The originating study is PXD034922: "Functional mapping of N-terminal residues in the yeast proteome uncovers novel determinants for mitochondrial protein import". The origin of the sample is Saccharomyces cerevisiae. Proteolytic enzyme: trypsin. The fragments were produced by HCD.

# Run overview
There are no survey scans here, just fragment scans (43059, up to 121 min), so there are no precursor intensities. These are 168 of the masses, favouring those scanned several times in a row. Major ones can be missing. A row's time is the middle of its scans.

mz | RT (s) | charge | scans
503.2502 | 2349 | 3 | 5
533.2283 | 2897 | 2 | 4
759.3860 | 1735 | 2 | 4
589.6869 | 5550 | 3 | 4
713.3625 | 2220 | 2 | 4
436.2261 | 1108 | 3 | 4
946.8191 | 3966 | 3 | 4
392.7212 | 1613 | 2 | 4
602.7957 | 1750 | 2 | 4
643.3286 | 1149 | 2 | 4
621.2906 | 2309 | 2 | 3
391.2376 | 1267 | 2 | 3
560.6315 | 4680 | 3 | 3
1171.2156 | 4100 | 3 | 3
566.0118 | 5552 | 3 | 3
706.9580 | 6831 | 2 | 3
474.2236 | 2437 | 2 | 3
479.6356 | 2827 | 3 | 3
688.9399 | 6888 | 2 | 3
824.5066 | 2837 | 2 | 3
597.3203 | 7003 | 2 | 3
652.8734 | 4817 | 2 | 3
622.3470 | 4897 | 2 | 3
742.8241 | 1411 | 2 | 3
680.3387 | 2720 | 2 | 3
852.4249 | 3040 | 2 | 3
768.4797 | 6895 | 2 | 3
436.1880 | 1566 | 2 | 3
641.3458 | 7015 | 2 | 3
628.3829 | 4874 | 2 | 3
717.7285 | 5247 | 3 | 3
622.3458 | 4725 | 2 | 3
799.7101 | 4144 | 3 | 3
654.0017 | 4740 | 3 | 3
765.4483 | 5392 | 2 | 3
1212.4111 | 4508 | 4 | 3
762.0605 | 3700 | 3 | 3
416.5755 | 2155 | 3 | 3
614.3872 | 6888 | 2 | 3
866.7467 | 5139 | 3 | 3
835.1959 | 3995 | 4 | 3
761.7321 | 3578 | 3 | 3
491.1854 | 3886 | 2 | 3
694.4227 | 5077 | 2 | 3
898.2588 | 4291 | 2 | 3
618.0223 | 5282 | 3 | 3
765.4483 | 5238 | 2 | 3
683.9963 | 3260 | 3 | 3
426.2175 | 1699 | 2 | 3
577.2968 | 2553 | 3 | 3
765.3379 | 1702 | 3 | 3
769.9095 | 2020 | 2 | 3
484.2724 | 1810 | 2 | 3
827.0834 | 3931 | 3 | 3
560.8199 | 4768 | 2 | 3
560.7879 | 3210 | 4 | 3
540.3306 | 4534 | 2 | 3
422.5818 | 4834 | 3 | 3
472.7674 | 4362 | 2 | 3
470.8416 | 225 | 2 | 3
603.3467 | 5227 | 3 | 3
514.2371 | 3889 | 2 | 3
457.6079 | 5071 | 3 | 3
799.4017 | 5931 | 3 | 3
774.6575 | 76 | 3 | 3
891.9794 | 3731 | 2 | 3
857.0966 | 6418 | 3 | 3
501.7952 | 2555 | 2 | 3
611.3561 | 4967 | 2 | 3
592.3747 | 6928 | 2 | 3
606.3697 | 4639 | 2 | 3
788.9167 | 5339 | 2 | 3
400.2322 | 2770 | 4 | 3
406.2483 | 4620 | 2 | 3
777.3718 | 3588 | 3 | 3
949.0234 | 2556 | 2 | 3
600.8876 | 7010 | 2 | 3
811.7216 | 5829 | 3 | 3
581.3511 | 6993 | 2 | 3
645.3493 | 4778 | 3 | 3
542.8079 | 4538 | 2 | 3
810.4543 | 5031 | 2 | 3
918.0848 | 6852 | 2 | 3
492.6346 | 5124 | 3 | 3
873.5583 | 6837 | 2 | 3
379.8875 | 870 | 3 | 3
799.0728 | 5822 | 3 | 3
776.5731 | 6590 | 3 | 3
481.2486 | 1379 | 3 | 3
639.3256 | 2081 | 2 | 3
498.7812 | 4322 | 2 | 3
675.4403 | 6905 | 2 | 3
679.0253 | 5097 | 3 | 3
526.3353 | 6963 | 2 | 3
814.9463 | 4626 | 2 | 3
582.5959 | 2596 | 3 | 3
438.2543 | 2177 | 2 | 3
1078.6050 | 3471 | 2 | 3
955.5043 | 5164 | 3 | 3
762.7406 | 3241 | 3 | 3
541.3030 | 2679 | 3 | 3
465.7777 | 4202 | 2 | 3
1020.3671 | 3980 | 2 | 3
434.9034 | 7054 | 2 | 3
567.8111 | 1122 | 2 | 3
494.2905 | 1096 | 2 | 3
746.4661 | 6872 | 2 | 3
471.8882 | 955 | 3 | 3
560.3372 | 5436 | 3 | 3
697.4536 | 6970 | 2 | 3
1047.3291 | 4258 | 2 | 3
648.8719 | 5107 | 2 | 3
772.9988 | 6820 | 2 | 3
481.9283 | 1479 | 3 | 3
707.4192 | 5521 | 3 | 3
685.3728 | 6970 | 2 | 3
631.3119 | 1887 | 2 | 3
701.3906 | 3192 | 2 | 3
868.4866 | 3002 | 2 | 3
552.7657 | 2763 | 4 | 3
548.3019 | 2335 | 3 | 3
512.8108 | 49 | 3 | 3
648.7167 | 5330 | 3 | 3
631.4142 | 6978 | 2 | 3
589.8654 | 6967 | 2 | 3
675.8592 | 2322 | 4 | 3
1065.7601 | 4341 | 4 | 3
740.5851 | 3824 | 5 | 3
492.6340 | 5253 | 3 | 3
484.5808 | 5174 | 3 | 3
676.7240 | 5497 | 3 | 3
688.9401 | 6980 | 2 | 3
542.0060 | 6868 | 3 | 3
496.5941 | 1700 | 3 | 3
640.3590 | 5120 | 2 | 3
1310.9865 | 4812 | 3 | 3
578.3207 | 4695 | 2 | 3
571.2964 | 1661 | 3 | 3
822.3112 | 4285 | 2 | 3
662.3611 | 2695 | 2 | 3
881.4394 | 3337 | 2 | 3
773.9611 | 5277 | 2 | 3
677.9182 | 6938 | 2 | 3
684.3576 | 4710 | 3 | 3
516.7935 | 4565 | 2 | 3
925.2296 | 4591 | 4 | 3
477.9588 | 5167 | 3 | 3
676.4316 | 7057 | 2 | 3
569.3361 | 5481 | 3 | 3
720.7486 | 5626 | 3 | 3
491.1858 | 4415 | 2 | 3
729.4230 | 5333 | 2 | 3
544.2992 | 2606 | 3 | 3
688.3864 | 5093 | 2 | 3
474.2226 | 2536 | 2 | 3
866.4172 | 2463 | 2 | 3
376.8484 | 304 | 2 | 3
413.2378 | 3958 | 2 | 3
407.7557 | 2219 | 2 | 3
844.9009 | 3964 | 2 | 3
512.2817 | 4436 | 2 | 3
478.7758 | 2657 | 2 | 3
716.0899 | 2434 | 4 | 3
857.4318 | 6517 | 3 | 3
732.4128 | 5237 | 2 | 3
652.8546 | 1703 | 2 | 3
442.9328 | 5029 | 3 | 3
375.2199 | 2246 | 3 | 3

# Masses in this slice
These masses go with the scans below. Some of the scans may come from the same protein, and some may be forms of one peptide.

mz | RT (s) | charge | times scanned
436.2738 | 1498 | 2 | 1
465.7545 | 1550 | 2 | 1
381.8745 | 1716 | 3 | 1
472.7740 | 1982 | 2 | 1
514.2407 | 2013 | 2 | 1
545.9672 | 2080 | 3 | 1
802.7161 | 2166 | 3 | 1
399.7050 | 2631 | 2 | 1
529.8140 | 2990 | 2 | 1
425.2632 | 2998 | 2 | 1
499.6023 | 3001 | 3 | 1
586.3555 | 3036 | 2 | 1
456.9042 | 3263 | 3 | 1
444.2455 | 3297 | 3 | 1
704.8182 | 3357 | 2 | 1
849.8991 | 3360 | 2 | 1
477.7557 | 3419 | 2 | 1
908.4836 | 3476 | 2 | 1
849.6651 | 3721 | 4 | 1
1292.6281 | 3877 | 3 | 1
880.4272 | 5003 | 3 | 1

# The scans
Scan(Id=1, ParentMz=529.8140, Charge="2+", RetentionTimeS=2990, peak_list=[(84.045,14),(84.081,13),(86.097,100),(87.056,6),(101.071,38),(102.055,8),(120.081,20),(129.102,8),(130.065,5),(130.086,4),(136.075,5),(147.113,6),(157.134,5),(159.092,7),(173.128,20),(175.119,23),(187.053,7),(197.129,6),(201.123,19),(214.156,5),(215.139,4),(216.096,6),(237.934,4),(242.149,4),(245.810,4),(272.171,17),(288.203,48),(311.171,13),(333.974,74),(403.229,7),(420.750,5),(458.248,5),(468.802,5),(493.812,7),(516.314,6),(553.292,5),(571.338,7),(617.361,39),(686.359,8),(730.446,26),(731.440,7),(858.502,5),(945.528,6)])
Peptide call: LSQLTLDLR (very strong)
Peak identities:
Q-NH3 immonium	84.045
L/I immonium	86.097
Q immonium	101.071
a2+	173.128
y1+	175.119
internal LT-H2O	197.129
b2+	201.123
internal QL-CO	214.156
internal LT	215.139
internal SQ	216.096
internal QL	242.149
y2+	288.203
b3-H2O+	311.171
y3+	403.229
y7-H2O++	420.750
y4+	516.314
y5+	617.361
y6+	730.446
y7+	858.502
y8+	945.528

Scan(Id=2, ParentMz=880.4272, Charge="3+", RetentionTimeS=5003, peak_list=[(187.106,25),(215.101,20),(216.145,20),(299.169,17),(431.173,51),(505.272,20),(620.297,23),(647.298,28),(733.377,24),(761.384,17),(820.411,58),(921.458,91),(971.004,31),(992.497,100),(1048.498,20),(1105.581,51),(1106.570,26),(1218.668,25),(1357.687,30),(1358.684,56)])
Peptide call: DVTDIAWSPSGEYLLATSLDQTTR (strong)
Peak identities:
a2+	187.106
b2+	215.101
b4+	431.173
y4+	505.272
y5+	620.297
internal PSGEYL	647.298
y6+	733.377
y7+	820.411
y8+	921.458
y9+	992.497
y19++	1048.498
y10+	1105.581
y11+	1218.668

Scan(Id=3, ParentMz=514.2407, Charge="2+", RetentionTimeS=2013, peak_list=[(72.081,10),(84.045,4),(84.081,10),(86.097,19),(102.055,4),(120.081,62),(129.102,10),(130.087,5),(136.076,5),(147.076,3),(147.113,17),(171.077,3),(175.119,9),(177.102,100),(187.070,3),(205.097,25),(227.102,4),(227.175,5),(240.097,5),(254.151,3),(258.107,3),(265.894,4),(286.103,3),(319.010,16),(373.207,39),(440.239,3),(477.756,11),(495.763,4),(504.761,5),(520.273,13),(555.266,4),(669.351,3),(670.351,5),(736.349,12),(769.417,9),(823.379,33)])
Peptide call: GFSSEFPEK (very strong)
Peak identities:
E-H2O immonium	84.045
K-NH3 immonium	84.081
E immonium	102.055
F immonium	120.081
y1-H2O+	129.102
y1-NH3+	130.087
y1+	147.113
a2+	177.102
b2+	205.097
internal PE	227.102
y3+	373.207
y4+	520.273
y6+	736.349
y7+	823.379

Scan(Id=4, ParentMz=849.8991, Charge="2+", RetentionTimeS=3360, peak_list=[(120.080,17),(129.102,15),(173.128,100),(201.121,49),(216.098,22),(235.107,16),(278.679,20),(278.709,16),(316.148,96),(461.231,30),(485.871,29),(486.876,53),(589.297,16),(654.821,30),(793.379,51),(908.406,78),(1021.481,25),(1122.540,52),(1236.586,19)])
Peptide call: SIDFNTIDGFQGQEK (very strong)
Peak identities:
F immonium	120.080
y1-H2O+	129.102
a2+	173.128
b2+	201.121
internal NT	216.098
b3+	316.148
y4+	461.231
y5+	589.297
y7+	793.379
y8+	908.406
y9+	1021.481
y10+	1122.540
y11+	1236.586

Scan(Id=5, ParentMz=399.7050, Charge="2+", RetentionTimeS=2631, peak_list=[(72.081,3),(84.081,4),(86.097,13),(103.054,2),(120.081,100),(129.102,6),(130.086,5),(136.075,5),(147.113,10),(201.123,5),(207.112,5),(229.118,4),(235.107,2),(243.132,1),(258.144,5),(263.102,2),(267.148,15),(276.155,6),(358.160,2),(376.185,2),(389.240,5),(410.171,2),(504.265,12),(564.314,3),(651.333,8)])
Peptide call: FFDIISG (strong)
Peak identities:
L/I immonium	86.097
F immonium	120.081
internal IS	201.123
internal DI	229.118
internal FD-CO	235.107
y3-H2O+	258.144
internal FD	263.102
a2+	267.148
y3+	276.155
internal FDI	376.185
y4+	389.240
b3+	410.171
y5+	504.265
y6+	651.333

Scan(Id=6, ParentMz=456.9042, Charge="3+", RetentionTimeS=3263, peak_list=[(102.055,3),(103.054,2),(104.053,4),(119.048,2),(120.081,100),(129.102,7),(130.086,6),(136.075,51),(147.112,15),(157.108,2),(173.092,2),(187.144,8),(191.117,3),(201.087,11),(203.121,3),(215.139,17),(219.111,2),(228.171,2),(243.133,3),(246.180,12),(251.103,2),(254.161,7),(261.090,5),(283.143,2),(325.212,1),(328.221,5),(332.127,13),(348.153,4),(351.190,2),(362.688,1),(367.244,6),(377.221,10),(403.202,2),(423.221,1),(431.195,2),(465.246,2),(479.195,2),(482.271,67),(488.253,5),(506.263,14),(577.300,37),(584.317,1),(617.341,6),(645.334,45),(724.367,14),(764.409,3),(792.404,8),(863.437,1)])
Peptide call: RPLDYFAEMVK (very strong)
Peak identities:
E immonium	102.055
M immonium	104.053
F immonium	120.081
y1-H2O+	129.102
y1-NH3+	130.086
Y immonium	136.075
y1+	147.112
internal AE-CO	173.092
internal FA-CO	191.117
internal AE	201.087
internal FA	219.111
y2-H2O+	228.171
y2+	246.180
b2+	254.161
internal EM	261.090
internal AEM	332.127
internal FAE	348.153
y6++	362.688
b3+	367.244
y3+	377.221
b7-H2O++	423.221
internal AEMV	431.195
b4-NH3+	465.246
internal FAEM	479.195
b4+	482.271
y4-H2O+	488.253
y4+	506.263
y5+	577.300
a5+	617.341
b5+	645.334
y6+	724.367
a6+	764.409
b6+	792.404
b7+	863.437

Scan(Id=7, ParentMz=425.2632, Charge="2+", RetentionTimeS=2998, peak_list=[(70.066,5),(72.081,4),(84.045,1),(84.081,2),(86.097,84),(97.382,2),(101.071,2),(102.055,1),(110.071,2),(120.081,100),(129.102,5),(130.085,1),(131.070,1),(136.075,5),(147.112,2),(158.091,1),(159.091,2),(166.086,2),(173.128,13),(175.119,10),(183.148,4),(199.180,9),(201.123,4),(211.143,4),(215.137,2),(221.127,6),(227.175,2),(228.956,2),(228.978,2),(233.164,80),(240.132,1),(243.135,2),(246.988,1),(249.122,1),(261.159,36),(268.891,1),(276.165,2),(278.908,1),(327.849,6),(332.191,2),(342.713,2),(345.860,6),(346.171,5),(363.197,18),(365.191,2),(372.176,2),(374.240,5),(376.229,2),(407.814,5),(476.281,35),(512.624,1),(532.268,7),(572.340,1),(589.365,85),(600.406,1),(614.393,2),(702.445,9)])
Peptide call: FLLLSTR (very strong)
Peak identities:
L/I immonium	86.097
F immonium	120.081
y1-NH3+	158.091
internal LS-CO	173.128
y1+	175.119
internal LL-CO	199.180
internal LS	201.123
internal LL	227.175
a2+	233.164
b2+	261.159
y2+	276.165
y3-NH3+	346.171
y3+	363.197
b3+	374.240
y4+	476.281
y5-NH3+	572.340
y5+	589.365
y6+	702.445

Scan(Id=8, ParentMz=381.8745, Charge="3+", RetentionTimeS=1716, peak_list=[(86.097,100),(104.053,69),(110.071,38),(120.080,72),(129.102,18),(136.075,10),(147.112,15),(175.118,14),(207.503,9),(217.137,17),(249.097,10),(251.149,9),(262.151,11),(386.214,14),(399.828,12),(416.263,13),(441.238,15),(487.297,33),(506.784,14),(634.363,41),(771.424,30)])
Peptide call: MLQHFAIQR (very strong)
Peak identities:
L/I immonium	86.097
M immonium	104.053
H immonium	110.071
F immonium	120.080
y1+	175.118
a2+	217.137
y6++	386.214
y3+	416.263
y4+	487.297
y8++	506.784
y5+	634.363
y6+	771.424

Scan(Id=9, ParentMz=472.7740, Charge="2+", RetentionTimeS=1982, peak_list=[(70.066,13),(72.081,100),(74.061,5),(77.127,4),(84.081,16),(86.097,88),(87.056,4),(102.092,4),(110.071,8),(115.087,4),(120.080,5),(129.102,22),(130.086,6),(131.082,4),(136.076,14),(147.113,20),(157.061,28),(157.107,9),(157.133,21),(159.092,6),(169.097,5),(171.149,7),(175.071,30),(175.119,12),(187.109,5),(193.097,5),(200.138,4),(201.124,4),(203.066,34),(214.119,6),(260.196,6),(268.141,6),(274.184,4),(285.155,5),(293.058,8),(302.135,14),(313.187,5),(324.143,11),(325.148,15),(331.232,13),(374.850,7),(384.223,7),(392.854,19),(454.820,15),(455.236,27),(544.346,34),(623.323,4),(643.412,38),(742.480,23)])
Peptide call: SDVVNVAIK (very strong)
Peak identities:
V immonium	72.081
K-NH3 immonium	84.081
L/I immonium	86.097
N immonium	87.056
y1-H2O+	129.102
y1-NH3+	130.086
y1+	147.113
a2+	175.071
b2+	203.066
internal VN	214.119
y2+	260.196
internal NVA	285.155
b3+	302.135
internal VVN	313.187
y3+	331.232
internal VNVA	384.223
y5+	544.346
y6+	643.412
y7+	742.480

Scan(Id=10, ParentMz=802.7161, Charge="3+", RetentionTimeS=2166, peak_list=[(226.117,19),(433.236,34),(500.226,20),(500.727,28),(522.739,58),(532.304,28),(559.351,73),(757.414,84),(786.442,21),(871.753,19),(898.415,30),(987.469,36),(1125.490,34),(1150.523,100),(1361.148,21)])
Peptide call: VASHNQNFSASIYDDPQVSQAK (strong)
Peak identities:
internal PQ	226.117
y4+	433.236
y5+	532.304
y7+	757.414
b8+	898.415
y9+	987.469
b11-H2O+	1125.490
y10+	1150.523

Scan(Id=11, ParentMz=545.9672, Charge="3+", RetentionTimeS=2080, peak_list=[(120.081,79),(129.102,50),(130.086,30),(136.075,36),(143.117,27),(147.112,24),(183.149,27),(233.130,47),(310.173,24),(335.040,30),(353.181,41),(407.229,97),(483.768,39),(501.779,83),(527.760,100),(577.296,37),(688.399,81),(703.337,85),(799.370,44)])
Peptide call: RPWHQLEPLAPYK isolated at M+1 (very strong)
Peak identities:
y1-H2O+	129.102
y1-NH3+	130.086
Y immonium	136.075
y1+	147.112
y2+	310.173
b5++	353.181
y3+	407.229
b4+	577.296
y6+	688.399

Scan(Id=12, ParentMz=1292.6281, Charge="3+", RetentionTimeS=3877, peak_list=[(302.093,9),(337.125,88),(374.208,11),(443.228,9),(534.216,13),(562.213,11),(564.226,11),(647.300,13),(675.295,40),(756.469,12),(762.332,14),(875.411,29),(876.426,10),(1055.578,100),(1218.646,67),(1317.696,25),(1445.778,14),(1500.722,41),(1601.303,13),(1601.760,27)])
Peptide call: GEDPYISLPNQEDSQEEKQELQVYPSDNLVLAAR isolated at M+1 (strong)
Peak identities:
b3+	302.093
internal PYI	374.208
a5+	534.216
b5+	562.213
a6+	647.300
b6+	675.295
y7+	756.469
b7+	762.332
b8+	875.411
y10+	1055.578
y11+	1218.646
y13+	1445.778
y26++	1500.722

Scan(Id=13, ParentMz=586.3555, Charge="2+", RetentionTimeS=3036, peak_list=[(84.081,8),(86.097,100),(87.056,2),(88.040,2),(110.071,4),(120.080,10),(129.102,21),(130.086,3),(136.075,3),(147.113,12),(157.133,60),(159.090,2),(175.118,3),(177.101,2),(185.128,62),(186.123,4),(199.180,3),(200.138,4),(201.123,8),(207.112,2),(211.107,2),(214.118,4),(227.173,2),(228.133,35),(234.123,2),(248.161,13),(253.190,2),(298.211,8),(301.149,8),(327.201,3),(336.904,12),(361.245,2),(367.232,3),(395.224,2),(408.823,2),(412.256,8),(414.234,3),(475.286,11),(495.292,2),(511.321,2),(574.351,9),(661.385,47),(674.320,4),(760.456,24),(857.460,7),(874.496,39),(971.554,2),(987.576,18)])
Peptide call: ALLNVSVNITK (very strong)
Peak identities:
K-NH3 immonium	84.081
L/I immonium	86.097
N immonium	87.056
y1-H2O+	129.102
y1-NH3+	130.086
y1+	147.113
a2+	157.133
b2+	185.128
internal NV-CO	186.123
internal LL-CO	199.180
internal LN-CO	200.138
internal NV	214.118
internal LL	227.173
internal LN	228.133
y2+	248.161
b3+	298.211
internal NVS	301.149
internal LNV	327.201
y3+	361.245
b4-NH3+	395.224
b4+	412.256
internal LNVS	414.234
y4+	475.286
b5+	511.321
y5+	574.351
y6+	661.385
y7+	760.456
y8-NH3+	857.460
y8+	874.496
y9+	987.576

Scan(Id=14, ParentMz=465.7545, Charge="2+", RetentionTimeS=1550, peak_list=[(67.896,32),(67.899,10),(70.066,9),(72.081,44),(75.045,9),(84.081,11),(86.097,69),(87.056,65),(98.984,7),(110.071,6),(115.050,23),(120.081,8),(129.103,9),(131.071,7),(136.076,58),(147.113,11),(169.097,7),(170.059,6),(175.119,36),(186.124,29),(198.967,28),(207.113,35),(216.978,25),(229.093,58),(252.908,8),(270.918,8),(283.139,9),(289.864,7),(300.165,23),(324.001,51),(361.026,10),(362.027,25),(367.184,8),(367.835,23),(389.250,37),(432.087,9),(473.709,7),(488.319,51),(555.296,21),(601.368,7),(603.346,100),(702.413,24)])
Peptide call: GGNVDVTLR (very strong)
Peak identities:
V immonium	72.081
L/I immonium	86.097
a2+	87.056
b2+	115.050
y1+	175.119
b3+	229.093
y3+	389.250
y4+	488.319
y5+	603.346
y6+	702.413

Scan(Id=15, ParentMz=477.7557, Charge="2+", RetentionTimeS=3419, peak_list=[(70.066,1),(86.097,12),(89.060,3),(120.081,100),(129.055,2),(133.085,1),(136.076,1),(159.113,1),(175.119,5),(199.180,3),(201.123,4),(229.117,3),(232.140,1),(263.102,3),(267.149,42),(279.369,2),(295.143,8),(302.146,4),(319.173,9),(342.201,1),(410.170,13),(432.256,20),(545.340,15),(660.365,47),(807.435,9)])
Against scan 5, this peptide measures about 156.10 Da heavier. Shared peaks include that scan's b3+. Shifted by that mass: that scan's y3+ to 432.256 (y4+ here), y4+ to 545.340 (y5+ here), y5+ to 660.365 (y6+ here), y6+ to 807.435 (y7+ here).
Peptide call: FFDIISGR (very strong)
Peak identities:
L/I immonium	86.097
F immonium	120.081
y1+	175.119
internal IS	201.123
internal DI	229.117
y2+	232.140
internal FD	263.102
a2+	267.149
b2+	295.143
y3-NH3+	302.146
y3+	319.173
internal DII	342.201
b3+	410.170
y4+	432.256
y5+	545.340
y6+	660.365
y7+	807.435

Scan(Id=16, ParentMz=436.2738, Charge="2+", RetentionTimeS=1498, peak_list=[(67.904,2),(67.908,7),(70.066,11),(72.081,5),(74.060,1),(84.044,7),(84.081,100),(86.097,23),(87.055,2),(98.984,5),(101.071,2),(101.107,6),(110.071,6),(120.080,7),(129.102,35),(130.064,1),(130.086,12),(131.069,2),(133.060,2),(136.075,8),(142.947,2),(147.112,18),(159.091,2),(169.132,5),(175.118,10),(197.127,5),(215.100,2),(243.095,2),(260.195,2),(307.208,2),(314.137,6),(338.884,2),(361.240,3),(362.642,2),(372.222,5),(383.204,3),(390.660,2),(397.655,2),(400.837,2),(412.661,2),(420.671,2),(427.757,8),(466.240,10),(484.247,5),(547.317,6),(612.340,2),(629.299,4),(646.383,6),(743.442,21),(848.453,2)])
Peptide call: KPVWTLK (very strong)
Peak identities:
P immonium	70.066
V immonium	72.081
T immonium	74.060
K-NH3 immonium	84.081
L/I immonium	86.097
a1+	101.107
y1-H2O+	129.102
y1-NH3+	130.086
y1+	147.112
W immonium	159.091
y2+	260.195
b3-H2O+	307.208
y3+	361.240
y6++	372.222
internal PVW	383.204
parent-NH3++	427.757
internal PVWT	484.247
y4+	547.317
b5+	612.340
y5+	646.383
y6+	743.442

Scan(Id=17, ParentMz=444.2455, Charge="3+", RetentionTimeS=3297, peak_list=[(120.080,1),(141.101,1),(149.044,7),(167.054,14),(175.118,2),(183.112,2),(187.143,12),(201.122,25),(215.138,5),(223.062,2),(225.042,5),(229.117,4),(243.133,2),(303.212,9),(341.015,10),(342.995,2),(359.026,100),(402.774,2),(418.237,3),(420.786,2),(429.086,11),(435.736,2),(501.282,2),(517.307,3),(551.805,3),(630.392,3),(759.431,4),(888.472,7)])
Peptide call: DLTLEELVDKR (very strong)
Peak identities:
y1+	175.118
a2+	201.122
b2+	229.117
y2+	303.212
y3+	418.237
y7-H2O++	435.736
y8++	501.282
y4+	517.307
y9++	551.805
y5+	630.392
y6+	759.431
y7+	888.472

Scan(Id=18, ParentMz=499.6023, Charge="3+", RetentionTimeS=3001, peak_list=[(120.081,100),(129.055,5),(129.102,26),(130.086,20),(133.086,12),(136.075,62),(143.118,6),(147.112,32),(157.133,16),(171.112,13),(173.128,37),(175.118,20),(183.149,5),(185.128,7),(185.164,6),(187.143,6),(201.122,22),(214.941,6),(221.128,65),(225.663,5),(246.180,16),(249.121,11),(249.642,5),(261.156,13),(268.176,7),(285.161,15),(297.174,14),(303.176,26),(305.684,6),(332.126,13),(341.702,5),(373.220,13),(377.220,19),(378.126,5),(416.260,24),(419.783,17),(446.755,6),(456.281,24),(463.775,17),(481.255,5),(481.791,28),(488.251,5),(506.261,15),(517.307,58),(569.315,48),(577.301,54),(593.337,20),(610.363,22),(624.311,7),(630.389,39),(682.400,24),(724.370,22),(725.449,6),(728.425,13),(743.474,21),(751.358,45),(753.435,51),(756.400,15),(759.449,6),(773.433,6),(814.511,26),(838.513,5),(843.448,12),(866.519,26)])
Relative to scan 6, the neutral mass is about 128.09 Da heavier. Shared peaks include scan 6's y1+, y2+, y3+, y4+, y5+ and y6+. Moved by the same mass: scan 6's b4+ to 610.363 (b5+ here), b5+ to 773.433 (b6+ here).
Peptide call: KRPLDYFAEMVK (very strong)
Peak identities:
F immonium	120.081
y1-H2O+	129.102
y1-NH3+	130.086
Y immonium	136.075
y1+	147.112
y2+	246.180
b2-NH3+	268.176
b5-NH3++	297.174
b5++	305.684
internal AEM	332.126
y3+	377.220
y4-H2O+	488.251
y4+	506.261
y5+	577.301
b5-NH3+	593.337
b5+	610.363
y6+	724.370
b6-NH3+	756.400
b6+	773.433

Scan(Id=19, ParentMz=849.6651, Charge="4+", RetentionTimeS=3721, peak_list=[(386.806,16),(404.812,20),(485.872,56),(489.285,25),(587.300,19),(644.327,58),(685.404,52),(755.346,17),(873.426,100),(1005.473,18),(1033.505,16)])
Peptide call: KFNVPVPSEQEDDYKLPMEYITQGPDEVK (weak)
Peak identities:
b4+	489.285
y5+	587.300
y6+	644.327
b6+	685.404
y7-NH3+	755.346
y8+	873.426

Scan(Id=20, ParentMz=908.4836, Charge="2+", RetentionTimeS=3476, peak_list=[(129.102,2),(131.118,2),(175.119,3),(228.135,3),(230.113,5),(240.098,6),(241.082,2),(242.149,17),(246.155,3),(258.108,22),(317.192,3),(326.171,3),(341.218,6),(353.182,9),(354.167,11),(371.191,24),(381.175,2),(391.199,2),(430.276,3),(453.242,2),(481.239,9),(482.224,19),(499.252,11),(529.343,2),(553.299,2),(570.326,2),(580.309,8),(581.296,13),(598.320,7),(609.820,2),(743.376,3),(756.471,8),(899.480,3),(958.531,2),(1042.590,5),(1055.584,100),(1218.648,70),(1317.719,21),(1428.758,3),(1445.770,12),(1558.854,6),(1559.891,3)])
Peptide call: QELQVYPSDNLVLAAR (very strong)
Peak identities:
y1+	175.119
internal QV	228.135
a2+	230.113
b2-H2O+	240.098
b2-NH3+	241.082
internal LQ	242.149
y2+	246.155
b2+	258.108
y3+	317.192
internal LQV	341.218
b3-H2O+	353.182
b3-NH3+	354.167
b3+	371.191
internal QVY	391.199
y4+	430.276
b4-H2O+	481.239
b4-NH3+	482.224
b4+	499.252
y5+	529.343
a5+	570.326
b5-H2O+	580.309
b5-NH3+	581.296
b5+	598.320
y11++	609.820
b6-H2O+	743.376
y7+	756.471
parent-H2O++	899.480
y9+	958.531
y10+	1055.584
y11+	1218.648
y12+	1317.719
y13-NH3+	1428.758
y13+	1445.770
y14+	1558.854

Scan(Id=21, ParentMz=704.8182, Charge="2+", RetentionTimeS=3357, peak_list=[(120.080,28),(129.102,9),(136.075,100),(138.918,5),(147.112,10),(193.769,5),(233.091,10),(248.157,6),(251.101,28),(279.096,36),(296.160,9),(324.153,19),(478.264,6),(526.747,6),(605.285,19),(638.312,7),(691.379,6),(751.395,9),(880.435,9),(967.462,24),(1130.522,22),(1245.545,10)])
Peptide call: YDYSELENFTK (very strong)
Peak identities:
F immonium	120.080
y1-H2O+	129.102
Y immonium	136.075
y1+	147.112
y2+	248.157
a2+	251.101
b2+	279.096
y5+	638.312
y6+	751.395
y7+	880.435
y8+	967.462
y9+	1130.522
y10+	1245.545

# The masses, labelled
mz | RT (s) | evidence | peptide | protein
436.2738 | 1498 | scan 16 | KPVWTLK | PWP1
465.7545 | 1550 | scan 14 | GGNVDVTLR | SEN1
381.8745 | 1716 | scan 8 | MLQHFAIQR | SEN1
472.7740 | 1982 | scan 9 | SDVVNVAIK | SEN1
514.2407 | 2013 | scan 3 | GFSSEFPEK | PWP1
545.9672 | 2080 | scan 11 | RPWHQLEPLAPYK isolated at M+1 | SEN1
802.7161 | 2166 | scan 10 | VASHNQNFSASIYDDPQVSQAK | SEN1
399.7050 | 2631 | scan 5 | FFDIISG | SEN1
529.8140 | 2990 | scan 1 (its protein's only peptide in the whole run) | LSQLTLDLR | MYO1 (rests on one peptide)
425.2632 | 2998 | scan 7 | FLLLSTR | SEN1
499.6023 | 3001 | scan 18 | KRPLDYFAEMVK | EBP2
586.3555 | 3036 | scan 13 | ALLNVSVNITK | SKI6
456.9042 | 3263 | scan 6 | RPLDYFAEMVK | EBP2
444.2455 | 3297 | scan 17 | DLTLEELVDKR | SEN1
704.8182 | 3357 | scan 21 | YDYSELENFTK | SEN1
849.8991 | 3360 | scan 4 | SIDFNTIDGFQGQEK | SEN1
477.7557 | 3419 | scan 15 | FFDIISGR | SEN1
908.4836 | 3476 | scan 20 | QELQVYPSDNLVLAAR | PWP1
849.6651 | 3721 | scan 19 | KFNVPVPSEQEDDYKLPMEYITQGPDEVK (uncertain) | SEN1, if the peptide is right
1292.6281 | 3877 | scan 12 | GEDPYISLPNQEDSQEEKQELQVYPSDNLVLAAR isolated at M+1 | PWP1
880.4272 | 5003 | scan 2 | DVTDIAWSPSGEYLLATSLDQTTR | ELP2

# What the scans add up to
- Scans 3, 12, 16 and 20: 4 peptides of Periodic tryptophan protein 1 (PWP1, P21304). These scans cover residues 11-19, 118-151 and 413-419 of its 576 residues.
- Scans 4, 5, 7, 8, 9, 10, 11, 14, 15, 17 and 21: 11 peptides of Helicase SEN1 (SEN1, Q00416). These scans cover residues 131-139, 637-643, 794-804, 1255-1263, 1445-1464, 1686-1706, 1774-1788 and 2079-2100 of its 2231 residues. Scan 19 may belong here too.
- Scans 6 and 18: 2 peptides of rRNA-processing protein EBP2 (EBP2, P36049). These scans cover residues 269-280 of its 427 residues.